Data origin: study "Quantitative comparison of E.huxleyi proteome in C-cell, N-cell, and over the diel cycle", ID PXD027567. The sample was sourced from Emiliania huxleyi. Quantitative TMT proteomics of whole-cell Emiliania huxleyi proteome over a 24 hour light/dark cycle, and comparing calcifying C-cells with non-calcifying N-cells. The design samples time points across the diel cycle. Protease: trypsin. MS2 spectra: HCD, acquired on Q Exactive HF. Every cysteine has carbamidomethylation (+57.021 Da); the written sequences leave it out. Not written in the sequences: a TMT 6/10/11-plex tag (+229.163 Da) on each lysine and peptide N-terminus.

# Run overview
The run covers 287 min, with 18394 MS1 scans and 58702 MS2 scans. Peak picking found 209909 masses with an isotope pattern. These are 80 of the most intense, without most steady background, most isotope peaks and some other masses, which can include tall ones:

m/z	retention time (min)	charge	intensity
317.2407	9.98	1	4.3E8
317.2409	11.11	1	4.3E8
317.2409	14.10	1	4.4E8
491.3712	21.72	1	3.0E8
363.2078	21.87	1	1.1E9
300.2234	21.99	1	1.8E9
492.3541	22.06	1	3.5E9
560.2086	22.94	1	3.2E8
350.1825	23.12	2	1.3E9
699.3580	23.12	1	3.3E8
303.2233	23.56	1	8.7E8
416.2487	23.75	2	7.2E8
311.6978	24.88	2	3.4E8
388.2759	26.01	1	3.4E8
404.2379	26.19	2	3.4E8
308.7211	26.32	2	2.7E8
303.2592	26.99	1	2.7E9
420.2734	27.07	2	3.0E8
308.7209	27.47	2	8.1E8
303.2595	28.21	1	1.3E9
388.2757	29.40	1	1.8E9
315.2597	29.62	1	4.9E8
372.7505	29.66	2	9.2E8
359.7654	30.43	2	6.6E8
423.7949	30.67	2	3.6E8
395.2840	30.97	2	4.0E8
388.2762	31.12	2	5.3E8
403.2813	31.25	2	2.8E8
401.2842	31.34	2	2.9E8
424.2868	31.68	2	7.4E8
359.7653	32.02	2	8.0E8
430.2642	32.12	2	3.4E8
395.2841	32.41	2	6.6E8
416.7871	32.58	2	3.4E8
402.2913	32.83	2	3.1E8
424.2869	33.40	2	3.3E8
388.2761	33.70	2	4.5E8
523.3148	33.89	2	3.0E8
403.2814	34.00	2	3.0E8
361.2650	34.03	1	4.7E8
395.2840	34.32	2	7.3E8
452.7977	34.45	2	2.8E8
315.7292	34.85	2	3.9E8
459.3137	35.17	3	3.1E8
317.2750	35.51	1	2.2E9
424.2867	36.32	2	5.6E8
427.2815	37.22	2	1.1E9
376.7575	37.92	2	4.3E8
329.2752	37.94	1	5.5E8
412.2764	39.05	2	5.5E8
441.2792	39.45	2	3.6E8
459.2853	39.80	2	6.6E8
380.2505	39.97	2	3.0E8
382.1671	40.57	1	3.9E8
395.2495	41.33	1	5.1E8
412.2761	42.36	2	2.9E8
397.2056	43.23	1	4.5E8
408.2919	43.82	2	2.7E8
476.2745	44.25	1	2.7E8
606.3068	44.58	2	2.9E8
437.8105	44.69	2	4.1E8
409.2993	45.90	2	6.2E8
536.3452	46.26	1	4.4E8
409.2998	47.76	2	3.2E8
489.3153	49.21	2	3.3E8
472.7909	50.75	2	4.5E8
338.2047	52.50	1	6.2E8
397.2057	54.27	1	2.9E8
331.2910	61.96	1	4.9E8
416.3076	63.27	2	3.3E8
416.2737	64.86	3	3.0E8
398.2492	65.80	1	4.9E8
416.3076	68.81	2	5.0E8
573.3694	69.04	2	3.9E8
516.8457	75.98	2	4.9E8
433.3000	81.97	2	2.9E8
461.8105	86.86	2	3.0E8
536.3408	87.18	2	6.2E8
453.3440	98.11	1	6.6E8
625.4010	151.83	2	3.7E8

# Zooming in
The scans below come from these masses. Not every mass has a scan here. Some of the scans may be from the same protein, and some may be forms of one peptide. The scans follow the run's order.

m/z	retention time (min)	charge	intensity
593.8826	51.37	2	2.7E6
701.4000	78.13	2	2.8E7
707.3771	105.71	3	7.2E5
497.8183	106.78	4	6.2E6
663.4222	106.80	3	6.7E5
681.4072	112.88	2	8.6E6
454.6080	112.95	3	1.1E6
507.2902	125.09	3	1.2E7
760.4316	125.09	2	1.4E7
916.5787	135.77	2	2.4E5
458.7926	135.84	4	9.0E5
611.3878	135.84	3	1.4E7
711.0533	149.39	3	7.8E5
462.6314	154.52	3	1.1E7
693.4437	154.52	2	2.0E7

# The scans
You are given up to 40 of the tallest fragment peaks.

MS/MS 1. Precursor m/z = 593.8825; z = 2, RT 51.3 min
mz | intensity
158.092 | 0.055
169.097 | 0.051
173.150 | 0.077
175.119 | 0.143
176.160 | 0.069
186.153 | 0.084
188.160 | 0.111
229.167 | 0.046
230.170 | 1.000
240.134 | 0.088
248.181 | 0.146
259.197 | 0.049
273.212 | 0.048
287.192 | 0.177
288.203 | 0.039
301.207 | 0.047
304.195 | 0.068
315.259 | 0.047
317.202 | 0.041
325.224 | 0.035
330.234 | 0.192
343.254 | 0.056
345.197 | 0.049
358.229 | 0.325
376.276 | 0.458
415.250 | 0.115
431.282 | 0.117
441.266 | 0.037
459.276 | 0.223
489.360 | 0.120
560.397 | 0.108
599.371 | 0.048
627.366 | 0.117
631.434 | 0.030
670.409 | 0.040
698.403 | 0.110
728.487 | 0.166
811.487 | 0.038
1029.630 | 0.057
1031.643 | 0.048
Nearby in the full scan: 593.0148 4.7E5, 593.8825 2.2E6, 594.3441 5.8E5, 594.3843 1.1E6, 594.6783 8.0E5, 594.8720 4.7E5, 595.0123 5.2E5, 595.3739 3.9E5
Matches:
1. GATPAAIK (99%)
Protein: RRM domain-containing protein (EMIHUDRAFT_466113, R1D8D5)
Fragment assignments: 376.276 [y1], 489.360 [y2], 560.397 [y3], 631.434 [y4], 728.487 [y5], 287.192 [b1], 358.229 [b2], 459.276 [b3], 627.366 [b5], 698.403 [b6], 811.487 [b7], 441.266 [b3-18], 259.197 [a1], 330.234 [a2], 431.282 [a3], 599.371 [a5], 670.409 [a6], 169.097 [int(PA)], 240.134 [int(PAA)], 230.170 [cleaved tag]

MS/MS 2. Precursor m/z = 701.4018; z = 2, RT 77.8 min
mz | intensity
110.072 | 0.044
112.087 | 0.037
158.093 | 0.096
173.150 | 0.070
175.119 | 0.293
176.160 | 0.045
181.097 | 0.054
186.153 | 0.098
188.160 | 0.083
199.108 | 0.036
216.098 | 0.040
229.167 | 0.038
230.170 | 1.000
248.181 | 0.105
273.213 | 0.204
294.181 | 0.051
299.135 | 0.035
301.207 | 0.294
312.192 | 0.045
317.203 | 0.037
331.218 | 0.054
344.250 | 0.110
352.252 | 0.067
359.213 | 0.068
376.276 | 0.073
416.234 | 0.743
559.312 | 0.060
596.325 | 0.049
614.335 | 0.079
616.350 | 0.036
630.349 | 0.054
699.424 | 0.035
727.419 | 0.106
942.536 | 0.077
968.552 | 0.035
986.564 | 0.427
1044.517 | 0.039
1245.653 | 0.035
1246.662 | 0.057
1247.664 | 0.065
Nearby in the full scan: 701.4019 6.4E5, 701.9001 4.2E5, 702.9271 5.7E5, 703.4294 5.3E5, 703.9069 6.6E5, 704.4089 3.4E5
Matches:
1. ADPTIITNTAR (99%)
Protein: Phosphoglycerate kinase (EMIHUDRAFT_442739, R1F8J4)
Fragment assignments: 175.119 [y1], 986.564 [y9], 301.207 [b1], 416.234 [b2], 614.335 [b4], 727.419 [b5], 158.093 [y1-17], 968.552 [y9-18], 596.325 [b4-18], 273.213 [a1], 699.424 [a5], 181.097 [int(PT-18)], 199.108 [int(PT)], 216.098 [int(TN)], 294.181 [int(PTI-18)], 312.192 [int(PTI)], 112.087 [imm(R-17)], 230.170 [cleaved tag]

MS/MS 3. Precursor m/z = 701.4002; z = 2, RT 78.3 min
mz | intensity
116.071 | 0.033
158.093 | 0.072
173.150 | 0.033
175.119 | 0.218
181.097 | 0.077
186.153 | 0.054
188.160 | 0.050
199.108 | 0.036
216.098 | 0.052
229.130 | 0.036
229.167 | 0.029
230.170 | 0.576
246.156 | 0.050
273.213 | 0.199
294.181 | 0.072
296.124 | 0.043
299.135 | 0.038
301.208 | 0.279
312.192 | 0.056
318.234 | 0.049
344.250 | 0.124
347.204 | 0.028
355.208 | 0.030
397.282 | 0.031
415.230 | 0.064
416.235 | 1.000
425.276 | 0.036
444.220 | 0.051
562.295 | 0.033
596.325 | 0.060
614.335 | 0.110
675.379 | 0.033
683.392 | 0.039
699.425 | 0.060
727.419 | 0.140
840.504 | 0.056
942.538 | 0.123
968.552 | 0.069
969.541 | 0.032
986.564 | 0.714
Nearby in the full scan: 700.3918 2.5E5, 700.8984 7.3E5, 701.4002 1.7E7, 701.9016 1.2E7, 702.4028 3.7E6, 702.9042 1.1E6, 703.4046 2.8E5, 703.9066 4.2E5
The same precursor as scan 2. Shared peaks include scan 2's b1, b2, b4, b5, y1 and y9.
Matches:
1. ADPTIITNTAR (99%)
Protein: Phosphoglycerate kinase (EMIHUDRAFT_442739, R1F8J4)
Fragment assignments: 175.119 [y1], 246.156 [y2], 347.204 [y3], 562.295 [y5], 675.379 [y6], 986.564 [y9], 301.208 [b1], 416.235 [b2], 614.335 [b4], 727.419 [b5], 840.504 [b6], 158.093 [y1-17], 229.130 [y2-17], 444.220 [y4-17], 968.552 [y9-18], 969.541 [y9-17], 596.325 [b4-18], 273.213 [a1], 699.425 [a5], 181.097 [int(PT-18)], 199.108 [int(PT)], 216.098 [int(TN)], 294.181 [int(PTI-18)], 312.192 [int(PTI)], 425.276 [int(PTII)], 230.170 [cleaved tag]

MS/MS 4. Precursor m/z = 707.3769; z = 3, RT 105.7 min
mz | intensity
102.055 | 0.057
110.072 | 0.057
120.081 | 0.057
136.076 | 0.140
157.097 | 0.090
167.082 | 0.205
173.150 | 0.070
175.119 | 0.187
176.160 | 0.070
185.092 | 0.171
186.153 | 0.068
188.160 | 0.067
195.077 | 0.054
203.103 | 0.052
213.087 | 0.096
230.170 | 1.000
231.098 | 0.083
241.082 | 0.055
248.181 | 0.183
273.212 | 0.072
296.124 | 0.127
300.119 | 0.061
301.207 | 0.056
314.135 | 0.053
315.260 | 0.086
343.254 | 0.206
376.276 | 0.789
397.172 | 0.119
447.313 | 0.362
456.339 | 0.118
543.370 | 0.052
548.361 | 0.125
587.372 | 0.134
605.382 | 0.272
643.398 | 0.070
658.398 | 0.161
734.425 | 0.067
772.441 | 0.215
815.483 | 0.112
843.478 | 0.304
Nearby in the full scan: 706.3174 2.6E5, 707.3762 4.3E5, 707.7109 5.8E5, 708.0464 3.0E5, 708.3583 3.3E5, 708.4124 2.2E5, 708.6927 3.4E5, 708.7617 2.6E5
Matches:
1. LLSDGGAPSETEEGTAK (99%)
Protein: RRM domain-containing protein (EMIHUDRAFT_466113, R1D8D5)
Fragment assignments: 376.276 [y1], 447.313 [y2], 548.361 [y3], 605.382 [y4], 734.425 [y5], 343.254 [b1], 456.339 [b2], 543.370 [b3], 658.398 [b4], 772.441 [b6], 843.478 [b7], 587.372 [y4-18], 315.260 [a1], 815.483 [a7], 157.097 [int(PS-28)], 167.082 [int(PS-18)], 185.092 [int(PS)], 203.103 [int(ET-28)], 213.087 [int(ET-18)], 231.098 [int(ET)], 296.124 [int(PSE-18)], 314.135 [int(PSE)], 102.055 [imm(E)], 230.170 [cleaved tag]

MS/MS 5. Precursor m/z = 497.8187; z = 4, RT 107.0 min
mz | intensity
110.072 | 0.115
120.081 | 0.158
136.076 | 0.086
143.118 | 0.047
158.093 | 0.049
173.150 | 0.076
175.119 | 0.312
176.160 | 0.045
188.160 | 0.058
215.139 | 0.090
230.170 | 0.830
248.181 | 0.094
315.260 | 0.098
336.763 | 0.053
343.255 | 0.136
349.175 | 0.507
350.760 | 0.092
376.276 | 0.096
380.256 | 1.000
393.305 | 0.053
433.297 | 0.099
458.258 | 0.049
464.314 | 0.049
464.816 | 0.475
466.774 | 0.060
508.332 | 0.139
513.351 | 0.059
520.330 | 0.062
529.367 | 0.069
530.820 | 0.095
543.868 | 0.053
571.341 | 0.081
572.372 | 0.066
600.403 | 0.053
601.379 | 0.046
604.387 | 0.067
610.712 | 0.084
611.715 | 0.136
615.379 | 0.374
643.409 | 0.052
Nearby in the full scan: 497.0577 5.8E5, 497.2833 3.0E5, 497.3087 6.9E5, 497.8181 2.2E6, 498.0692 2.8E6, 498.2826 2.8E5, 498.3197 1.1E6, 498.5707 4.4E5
Matches:
1. LKLDSVDVAGKR (99%)
Protein: Phosphoglycerate kinase (EMIHUDRAFT_442739, R1F8J4)
Fragment assignments: 175.119 [y1], 380.256 [y5(2+)], 530.820 [y8(2+)], 343.255 [b1], 350.760 [b2(2+)], 464.816 [b4(2+)], 508.332 [b5(2+)], 615.379 [b7(2+)], 158.093 [y1-17], 572.372 [y3-17], 643.409 [y4-17], 315.260 [a1], 230.170 [cleaved tag]

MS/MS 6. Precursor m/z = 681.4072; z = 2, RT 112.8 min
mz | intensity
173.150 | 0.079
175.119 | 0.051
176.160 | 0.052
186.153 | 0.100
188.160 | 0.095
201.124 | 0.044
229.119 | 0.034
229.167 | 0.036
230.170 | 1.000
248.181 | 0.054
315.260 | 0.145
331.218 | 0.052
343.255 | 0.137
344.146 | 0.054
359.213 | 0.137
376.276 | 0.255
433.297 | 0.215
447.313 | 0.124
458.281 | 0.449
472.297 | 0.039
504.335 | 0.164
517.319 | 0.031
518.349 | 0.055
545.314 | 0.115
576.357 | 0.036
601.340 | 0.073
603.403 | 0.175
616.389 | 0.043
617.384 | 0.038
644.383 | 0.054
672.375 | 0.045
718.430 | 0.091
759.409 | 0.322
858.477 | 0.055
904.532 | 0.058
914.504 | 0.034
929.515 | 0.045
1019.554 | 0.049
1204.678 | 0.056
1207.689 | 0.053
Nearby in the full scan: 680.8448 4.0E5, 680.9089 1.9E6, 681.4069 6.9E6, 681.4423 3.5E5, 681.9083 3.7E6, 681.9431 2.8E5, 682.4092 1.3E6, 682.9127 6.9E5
Matches:
1. LDSVDVAGK (99%)
Protein: Phosphoglycerate kinase (EMIHUDRAFT_442739, R1F8J4)
Fragment assignments: 376.276 [y1], 433.297 [y2], 504.335 [y3], 603.403 [y4], 718.430 [y5], 904.532 [y7], 1019.554 [y8], 343.255 [b1], 458.281 [b2], 545.314 [b3], 644.383 [b4], 759.409 [b5], 858.477 [b6], 929.515 [b7], 315.260 [a1], 517.319 [a3], 616.389 [a4], 230.170 [cleaved tag]

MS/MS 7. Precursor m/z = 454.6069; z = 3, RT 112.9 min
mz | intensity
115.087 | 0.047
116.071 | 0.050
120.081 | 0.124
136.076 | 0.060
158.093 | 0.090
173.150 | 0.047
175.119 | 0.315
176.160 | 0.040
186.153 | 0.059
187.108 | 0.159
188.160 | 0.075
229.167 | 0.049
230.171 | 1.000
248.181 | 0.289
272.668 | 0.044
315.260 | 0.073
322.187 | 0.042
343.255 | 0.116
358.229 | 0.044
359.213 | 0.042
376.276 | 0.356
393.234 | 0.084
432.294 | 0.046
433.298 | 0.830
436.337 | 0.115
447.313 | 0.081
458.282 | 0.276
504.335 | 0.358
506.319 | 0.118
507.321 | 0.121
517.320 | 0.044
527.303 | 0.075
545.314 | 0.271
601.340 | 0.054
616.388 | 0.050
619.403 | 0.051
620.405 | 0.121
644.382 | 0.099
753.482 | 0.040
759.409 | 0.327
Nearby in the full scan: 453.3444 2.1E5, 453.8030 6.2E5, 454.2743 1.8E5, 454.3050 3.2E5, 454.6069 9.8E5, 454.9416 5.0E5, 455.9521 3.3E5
Same neutral mass as scan 6, in a different charge state and at about the same time. Recurring here: scan 6's b1, b2, b3, b4, b5, y1, y2 and y3.
Matches:
1. LDSVDVAGK (99%)
Protein: Phosphoglycerate kinase (EMIHUDRAFT_442739, R1F8J4)
Fragment assignments: 376.276 [y1], 433.298 [y2], 504.335 [y3], 343.255 [b1], 458.282 [b2], 545.314 [b3], 644.382 [b4], 759.409 [b5], 527.303 [b3-18], 315.260 [a1], 517.320 [a3], 616.388 [a4], 187.108 [int(SV)], 230.171 [cleaved tag]

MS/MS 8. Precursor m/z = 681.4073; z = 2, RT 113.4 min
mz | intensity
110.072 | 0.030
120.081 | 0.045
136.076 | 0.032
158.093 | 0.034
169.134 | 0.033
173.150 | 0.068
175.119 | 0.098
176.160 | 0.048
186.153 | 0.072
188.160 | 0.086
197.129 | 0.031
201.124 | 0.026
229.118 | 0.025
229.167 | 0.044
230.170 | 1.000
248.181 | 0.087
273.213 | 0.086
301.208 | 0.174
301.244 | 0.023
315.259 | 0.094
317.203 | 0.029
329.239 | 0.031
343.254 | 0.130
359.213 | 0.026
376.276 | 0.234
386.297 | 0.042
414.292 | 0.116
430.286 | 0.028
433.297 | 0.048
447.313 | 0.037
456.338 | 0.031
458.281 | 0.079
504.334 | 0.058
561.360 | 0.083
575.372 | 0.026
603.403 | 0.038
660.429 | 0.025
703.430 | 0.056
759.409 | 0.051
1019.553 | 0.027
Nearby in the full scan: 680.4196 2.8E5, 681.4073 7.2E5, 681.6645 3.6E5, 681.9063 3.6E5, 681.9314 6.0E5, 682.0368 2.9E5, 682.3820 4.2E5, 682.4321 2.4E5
The same precursor as scan 6. The peaks in common include scan 6's b1, b2, b5, y1, y2, y3, y4 and y8.
Matches:
1. LDSVDVAGK (99%)
Protein: Phosphoglycerate kinase (EMIHUDRAFT_442739, R1F8J4)
Fragment assignments: 376.276 [y1], 433.297 [y2], 504.334 [y3], 603.403 [y4], 1019.553 [y8], 343.254 [b1], 458.281 [b2], 759.409 [b5], 315.259 [a1], 430.286 [a2], 230.170 [cleaved tag]
Another precursor seems to contribute: AIFVGAAQK/2 at m/z 681.93, with 414.292 [b2], 561.360 [b3], 575.372 [y3], 660.429 [b4], 703.430 [y5]

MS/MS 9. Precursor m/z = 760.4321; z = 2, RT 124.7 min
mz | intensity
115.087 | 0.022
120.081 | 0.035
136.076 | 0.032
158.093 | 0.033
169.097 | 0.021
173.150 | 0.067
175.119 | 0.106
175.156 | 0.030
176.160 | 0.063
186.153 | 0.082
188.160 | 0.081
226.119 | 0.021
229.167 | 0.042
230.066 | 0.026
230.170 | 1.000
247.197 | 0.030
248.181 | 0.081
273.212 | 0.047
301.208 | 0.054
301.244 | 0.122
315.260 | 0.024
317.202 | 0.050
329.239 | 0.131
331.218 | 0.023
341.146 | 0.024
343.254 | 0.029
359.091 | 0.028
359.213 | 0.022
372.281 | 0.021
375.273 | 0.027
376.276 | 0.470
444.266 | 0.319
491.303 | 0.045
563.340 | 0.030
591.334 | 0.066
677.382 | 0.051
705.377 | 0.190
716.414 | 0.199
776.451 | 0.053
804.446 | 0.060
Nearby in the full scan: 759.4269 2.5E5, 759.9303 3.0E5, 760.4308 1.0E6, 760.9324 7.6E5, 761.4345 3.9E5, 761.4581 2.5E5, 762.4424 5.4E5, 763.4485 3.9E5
Matches:
1. VDFNVPQDK (99%)
Protein: Phosphoglycerate kinase (EMIHUDRAFT_442739, R1F8J4)
Fragment assignments: 376.276 [y1], 491.303 [y2], 716.414 [y4], 329.239 [b1], 444.266 [b2], 591.334 [b3], 705.377 [b4], 804.446 [b5], 301.244 [a1], 563.340 [a3], 677.382 [a4], 776.451 [a5], 226.119 [int(PQ)], 341.146 [int(PQD)], 120.081 [imm(F)], 230.170 [cleaved tag]

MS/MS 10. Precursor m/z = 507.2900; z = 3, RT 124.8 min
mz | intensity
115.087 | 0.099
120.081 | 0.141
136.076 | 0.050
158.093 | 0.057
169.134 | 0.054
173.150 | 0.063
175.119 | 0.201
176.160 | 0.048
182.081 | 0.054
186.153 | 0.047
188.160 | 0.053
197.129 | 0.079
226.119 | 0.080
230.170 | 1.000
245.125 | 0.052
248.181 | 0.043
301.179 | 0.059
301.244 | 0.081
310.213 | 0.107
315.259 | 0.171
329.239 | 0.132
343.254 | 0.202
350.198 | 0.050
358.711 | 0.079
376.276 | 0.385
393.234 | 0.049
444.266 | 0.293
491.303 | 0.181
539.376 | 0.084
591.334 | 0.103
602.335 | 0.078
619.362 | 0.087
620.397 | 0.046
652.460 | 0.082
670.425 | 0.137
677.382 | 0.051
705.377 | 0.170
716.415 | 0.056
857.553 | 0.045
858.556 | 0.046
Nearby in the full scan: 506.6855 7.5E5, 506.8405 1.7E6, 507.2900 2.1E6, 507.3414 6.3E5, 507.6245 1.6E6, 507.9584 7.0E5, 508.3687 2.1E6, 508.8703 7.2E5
Same neutral mass as scan 9, at another charge and at about the same time. The peaks in common include that scan's b1, b2, b3, b4, y1, y2 and y4.
Matches:
1. VDFNVPQDK (99%)
Protein: Phosphoglycerate kinase (EMIHUDRAFT_442739, R1F8J4)
Fragment assignments: 376.276 [y1], 491.303 [y2], 619.362 [y3], 716.415 [y4], 358.711 [y4(2+)], 329.239 [b1], 444.266 [b2], 591.334 [b3], 705.377 [b4], 602.335 [y3-17], 301.179 [y3-18(2+)], 350.198 [y4-17(2+)], 301.244 [a1], 677.382 [a4], 120.081 [imm(F)], 230.170 [cleaved tag]

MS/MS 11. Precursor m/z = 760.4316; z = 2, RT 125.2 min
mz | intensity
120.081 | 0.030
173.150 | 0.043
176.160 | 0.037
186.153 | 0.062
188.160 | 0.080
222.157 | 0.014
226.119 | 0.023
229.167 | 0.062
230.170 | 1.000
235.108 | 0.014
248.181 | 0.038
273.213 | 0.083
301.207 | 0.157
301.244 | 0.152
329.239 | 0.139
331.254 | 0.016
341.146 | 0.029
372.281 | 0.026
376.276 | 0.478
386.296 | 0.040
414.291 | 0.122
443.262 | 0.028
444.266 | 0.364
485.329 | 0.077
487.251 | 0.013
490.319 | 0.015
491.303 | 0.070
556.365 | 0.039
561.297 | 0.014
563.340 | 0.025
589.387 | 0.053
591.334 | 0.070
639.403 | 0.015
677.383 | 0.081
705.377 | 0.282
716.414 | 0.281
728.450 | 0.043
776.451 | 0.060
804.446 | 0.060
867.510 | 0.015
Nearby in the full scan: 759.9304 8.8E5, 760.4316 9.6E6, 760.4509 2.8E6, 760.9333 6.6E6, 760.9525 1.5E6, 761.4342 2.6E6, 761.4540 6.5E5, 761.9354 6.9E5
The same neutral mass as scan 10, in a different charge state and at about the same time. Recurring here: scan 10's b1, b2, b3, b4, y1, y2 and y4.
Matches:
1. VDFNVPQDK (99%)
Protein: Phosphoglycerate kinase (EMIHUDRAFT_442739, R1F8J4)
Fragment assignments: 376.276 [y1], 491.303 [y2], 716.414 [y4], 329.239 [b1], 444.266 [b2], 591.334 [b3], 705.377 [b4], 804.446 [b5], 301.244 [a1], 563.340 [a3], 677.383 [a4], 776.451 [a5], 226.119 [int(PQ)], 341.146 [int(PQD)], 120.081 [imm(F)], 230.170 [cleaved tag]

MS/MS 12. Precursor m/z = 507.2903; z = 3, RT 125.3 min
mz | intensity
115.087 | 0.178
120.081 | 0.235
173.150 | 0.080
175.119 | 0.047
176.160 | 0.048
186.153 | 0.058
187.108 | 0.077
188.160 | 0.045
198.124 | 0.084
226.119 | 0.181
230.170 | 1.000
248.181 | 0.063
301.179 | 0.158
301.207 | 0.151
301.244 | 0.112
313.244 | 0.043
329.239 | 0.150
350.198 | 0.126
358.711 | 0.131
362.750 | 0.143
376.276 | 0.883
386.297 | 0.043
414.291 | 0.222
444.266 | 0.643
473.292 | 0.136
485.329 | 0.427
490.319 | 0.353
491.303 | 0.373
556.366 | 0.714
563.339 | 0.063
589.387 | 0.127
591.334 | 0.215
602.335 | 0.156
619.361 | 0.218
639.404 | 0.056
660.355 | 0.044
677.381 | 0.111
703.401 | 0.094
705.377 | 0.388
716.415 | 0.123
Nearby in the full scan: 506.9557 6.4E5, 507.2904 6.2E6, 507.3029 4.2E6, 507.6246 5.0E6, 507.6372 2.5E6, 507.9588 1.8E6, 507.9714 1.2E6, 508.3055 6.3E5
Same neutral mass as scan 11, in a different charge state and at about the same time. The peaks in common include scan 11's b1, b2, b3, b4, y1, y2 and y4.
Matches:
1. VDFNVPQDK (99%)
Protein: Phosphoglycerate kinase (EMIHUDRAFT_442739, R1F8J4)
Fragment assignments: 376.276 [y1], 491.303 [y2], 619.361 [y3], 716.415 [y4], 358.711 [y4(2+)], 329.239 [b1], 444.266 [b2], 591.334 [b3], 705.377 [b4], 473.292 [y2-18], 602.335 [y3-17], 301.179 [y3-18(2+)], 350.198 [y4-17(2+)], 301.244 [a1], 563.339 [a3], 677.381 [a4], 198.124 [int(PQ-28)], 226.119 [int(PQ)], 120.081 [imm(F)], 230.170 [cleaved tag]
Another precursor seems to contribute: AIAAM(+15.99)LDVNK/3 at m/z 507.30, with 414.291 [b2], 485.329 [b3], 490.319 [y2], 556.366 [b4], 589.387 [y3], 703.401 [b5]

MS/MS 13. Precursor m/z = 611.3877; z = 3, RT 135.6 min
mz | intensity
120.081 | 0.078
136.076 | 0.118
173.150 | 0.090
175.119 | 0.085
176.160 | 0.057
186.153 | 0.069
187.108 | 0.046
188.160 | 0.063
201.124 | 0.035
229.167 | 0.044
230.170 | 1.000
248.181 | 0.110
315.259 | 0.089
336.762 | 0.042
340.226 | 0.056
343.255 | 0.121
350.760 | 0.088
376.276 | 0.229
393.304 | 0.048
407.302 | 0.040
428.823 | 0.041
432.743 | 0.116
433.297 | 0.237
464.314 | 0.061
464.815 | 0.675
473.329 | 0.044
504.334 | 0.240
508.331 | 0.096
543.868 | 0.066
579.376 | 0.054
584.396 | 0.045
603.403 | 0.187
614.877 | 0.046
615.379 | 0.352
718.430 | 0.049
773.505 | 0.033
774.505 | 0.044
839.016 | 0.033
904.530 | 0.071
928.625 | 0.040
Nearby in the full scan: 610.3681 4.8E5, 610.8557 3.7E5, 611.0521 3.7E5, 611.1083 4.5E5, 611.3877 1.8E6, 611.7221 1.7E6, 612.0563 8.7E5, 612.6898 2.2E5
Compared with scan 5, the neutral mass is about 156.10 Da lighter. The peaks in common include that scan's b1, b2(2+), b4(2+), b5(2+) and b7(2+).
Matches:
1. LKLDSVDVAGK (99%)
Protein: Phosphoglycerate kinase (EMIHUDRAFT_442739, R1F8J4)
Fragment assignments: 376.276 [y1], 433.297 [y2], 504.334 [y3], 603.403 [y4], 718.430 [y5], 904.530 [y7], 343.255 [b1], 350.760 [b2(2+)], 407.302 [b3(2+)], 928.625 [b4], 464.815 [b4(2+)], 508.331 [b5(2+)], 615.379 [b7(2+)], 315.259 [a1], 187.108 [int(SV)], 230.170 [cleaved tag]

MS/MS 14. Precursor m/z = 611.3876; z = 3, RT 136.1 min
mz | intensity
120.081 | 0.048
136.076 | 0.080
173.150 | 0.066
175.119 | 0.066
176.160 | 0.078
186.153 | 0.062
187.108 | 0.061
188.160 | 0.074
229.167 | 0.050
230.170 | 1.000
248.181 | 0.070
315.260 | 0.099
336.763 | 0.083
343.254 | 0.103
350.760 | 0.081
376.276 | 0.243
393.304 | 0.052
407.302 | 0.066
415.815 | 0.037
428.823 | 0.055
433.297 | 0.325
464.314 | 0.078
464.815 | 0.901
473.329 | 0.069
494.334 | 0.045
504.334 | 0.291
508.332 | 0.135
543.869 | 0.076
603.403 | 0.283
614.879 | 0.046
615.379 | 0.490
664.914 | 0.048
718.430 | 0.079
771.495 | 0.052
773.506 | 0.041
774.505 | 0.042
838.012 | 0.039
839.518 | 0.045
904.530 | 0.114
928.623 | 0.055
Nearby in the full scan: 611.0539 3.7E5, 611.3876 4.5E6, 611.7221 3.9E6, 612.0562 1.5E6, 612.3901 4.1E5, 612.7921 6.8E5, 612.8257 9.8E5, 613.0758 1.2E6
The same precursor as scan 13. Recurring here: that scan's b5(2+), b7(2+), y1, y2, y3, y4, y5 and y7.
Matches:
1. LKLDSVDVAGK (99%)
Protein: Phosphoglycerate kinase (EMIHUDRAFT_442739, R1F8J4)
Fragment assignments: 376.276 [y1], 433.297 [y2], 504.334 [y3], 603.403 [y4], 718.430 [y5], 904.530 [y7], 343.254 [b1], 350.760 [b2(2+)], 407.302 [b3(2+)], 928.623 [b4], 464.815 [b4(2+)], 508.332 [b5(2+)], 615.379 [b7(2+)], 664.914 [b8(2+)], 315.260 [a1], 187.108 [int(SV)], 230.170 [cleaved tag]

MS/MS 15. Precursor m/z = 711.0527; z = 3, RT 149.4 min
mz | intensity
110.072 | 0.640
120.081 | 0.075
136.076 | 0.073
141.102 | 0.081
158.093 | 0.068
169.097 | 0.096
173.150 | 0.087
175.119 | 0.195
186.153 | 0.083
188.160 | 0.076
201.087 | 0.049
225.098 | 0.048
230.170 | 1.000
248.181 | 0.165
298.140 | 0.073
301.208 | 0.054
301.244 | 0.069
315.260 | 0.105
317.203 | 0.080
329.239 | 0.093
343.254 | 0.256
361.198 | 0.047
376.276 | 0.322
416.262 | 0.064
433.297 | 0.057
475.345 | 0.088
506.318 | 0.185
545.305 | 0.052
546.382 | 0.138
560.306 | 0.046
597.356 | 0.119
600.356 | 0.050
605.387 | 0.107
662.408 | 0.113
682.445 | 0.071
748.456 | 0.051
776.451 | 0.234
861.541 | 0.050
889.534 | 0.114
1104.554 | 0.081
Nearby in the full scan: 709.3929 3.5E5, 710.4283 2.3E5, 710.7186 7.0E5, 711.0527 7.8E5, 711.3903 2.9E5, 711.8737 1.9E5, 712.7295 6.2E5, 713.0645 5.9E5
Matches:
1. LYVGNLHSEITEEQLR selected as M+1 (99%)
Protein: RRM domain-containing protein (EMIHUDRAFT_466113, R1D8D5)
Fragment assignments: 175.119 [y1], 416.262 [y3], 545.305 [y4], 1104.554 [y9], 343.254 [b1], 506.318 [b2], 605.387 [b3], 662.408 [b4], 776.451 [b5], 889.534 [b6], 158.093 [y1-17], 315.260 [a1], 748.456 [a5], 861.541 [a6], 225.098 [int(HS)], 110.072 [imm(H)], 136.076 [imm(Y)], 230.170 [cleaved tag]

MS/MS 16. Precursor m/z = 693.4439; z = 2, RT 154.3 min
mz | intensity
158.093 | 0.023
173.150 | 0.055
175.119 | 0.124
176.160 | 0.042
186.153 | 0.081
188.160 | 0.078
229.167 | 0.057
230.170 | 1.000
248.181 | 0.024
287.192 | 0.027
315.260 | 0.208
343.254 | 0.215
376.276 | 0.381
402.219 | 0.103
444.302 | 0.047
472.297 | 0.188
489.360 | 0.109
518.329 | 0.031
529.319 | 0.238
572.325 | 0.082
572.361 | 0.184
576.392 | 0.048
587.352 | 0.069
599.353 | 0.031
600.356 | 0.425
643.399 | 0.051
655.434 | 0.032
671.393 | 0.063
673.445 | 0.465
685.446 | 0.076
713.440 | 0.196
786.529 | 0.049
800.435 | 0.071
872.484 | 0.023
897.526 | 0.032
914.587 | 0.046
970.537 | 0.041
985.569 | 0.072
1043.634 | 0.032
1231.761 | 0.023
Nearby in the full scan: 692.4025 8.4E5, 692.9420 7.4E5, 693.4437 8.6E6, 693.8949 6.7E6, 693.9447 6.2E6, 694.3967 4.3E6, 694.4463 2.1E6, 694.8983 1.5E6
Matches:
1. IEGALPSIK (99%)
Protein: Phosphoglycerate kinase (EMIHUDRAFT_442739, R1F8J4)
Fragment assignments: 376.276 [y1], 489.360 [y2], 576.392 [y3], 673.445 [y4], 786.529 [y5], 914.587 [y7], 1043.634 [y8], 343.254 [b1], 472.297 [b2], 529.319 [b3], 600.356 [b4], 713.440 [b5], 897.526 [b7], 655.434 [y4-18], 315.260 [a1], 444.302 [a2], 572.361 [a4], 685.446 [a5], 230.170 [cleaved tag]

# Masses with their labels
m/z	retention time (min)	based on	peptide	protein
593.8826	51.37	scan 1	GATPAAIK	RRM domain-containing protein (R1D8D5)
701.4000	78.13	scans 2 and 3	ADPTIITNTAR	Phosphoglycerate kinase (R1F8J4)
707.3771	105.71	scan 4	LLSDGGAPSETEEGTAK	RRM domain-containing protein (R1D8D5)
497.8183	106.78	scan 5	LKLDSVDVAGKR	Phosphoglycerate kinase (R1F8J4)
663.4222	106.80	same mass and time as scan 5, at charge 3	LKLDSVDVAGKR	Phosphoglycerate kinase (R1F8J4)
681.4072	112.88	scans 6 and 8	LDSVDVAGK	Phosphoglycerate kinase (R1F8J4)
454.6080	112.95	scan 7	LDSVDVAGK	Phosphoglycerate kinase (R1F8J4)
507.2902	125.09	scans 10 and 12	VDFNVPQDK	Phosphoglycerate kinase (R1F8J4)
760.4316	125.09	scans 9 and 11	VDFNVPQDK	Phosphoglycerate kinase (R1F8J4)
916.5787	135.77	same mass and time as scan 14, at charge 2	LKLDSVDVAGK	Phosphoglycerate kinase (R1F8J4)
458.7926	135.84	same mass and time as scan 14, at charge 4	LKLDSVDVAGK	Phosphoglycerate kinase (R1F8J4)
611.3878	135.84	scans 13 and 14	LKLDSVDVAGK	Phosphoglycerate kinase (R1F8J4)
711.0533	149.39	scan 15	LYVGNLHSEITEEQLR selected as M+1	RRM domain-containing protein (R1D8D5)
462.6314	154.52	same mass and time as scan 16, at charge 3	IEGALPSIK	Phosphoglycerate kinase (R1F8J4)
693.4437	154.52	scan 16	IEGALPSIK	Phosphoglycerate kinase (R1F8J4)

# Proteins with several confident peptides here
- Scans 1, 4 and 15: 3 peptides of RRM domain-containing protein (EMIHUDRAFT_466113, R1D8D5). These scans cover residues 23-39, 149-156 and 178-193 of its 310 residues.
- Scans 2, 3, 5, 6, 7, 8, 9, 10, 11, 12, 13, 14 and 16: 6 peptides of Phosphoglycerate kinase (EMIHUDRAFT_442739, R1F8J4). These scans cover residues 8-19 and 24-52 of its 421 residues.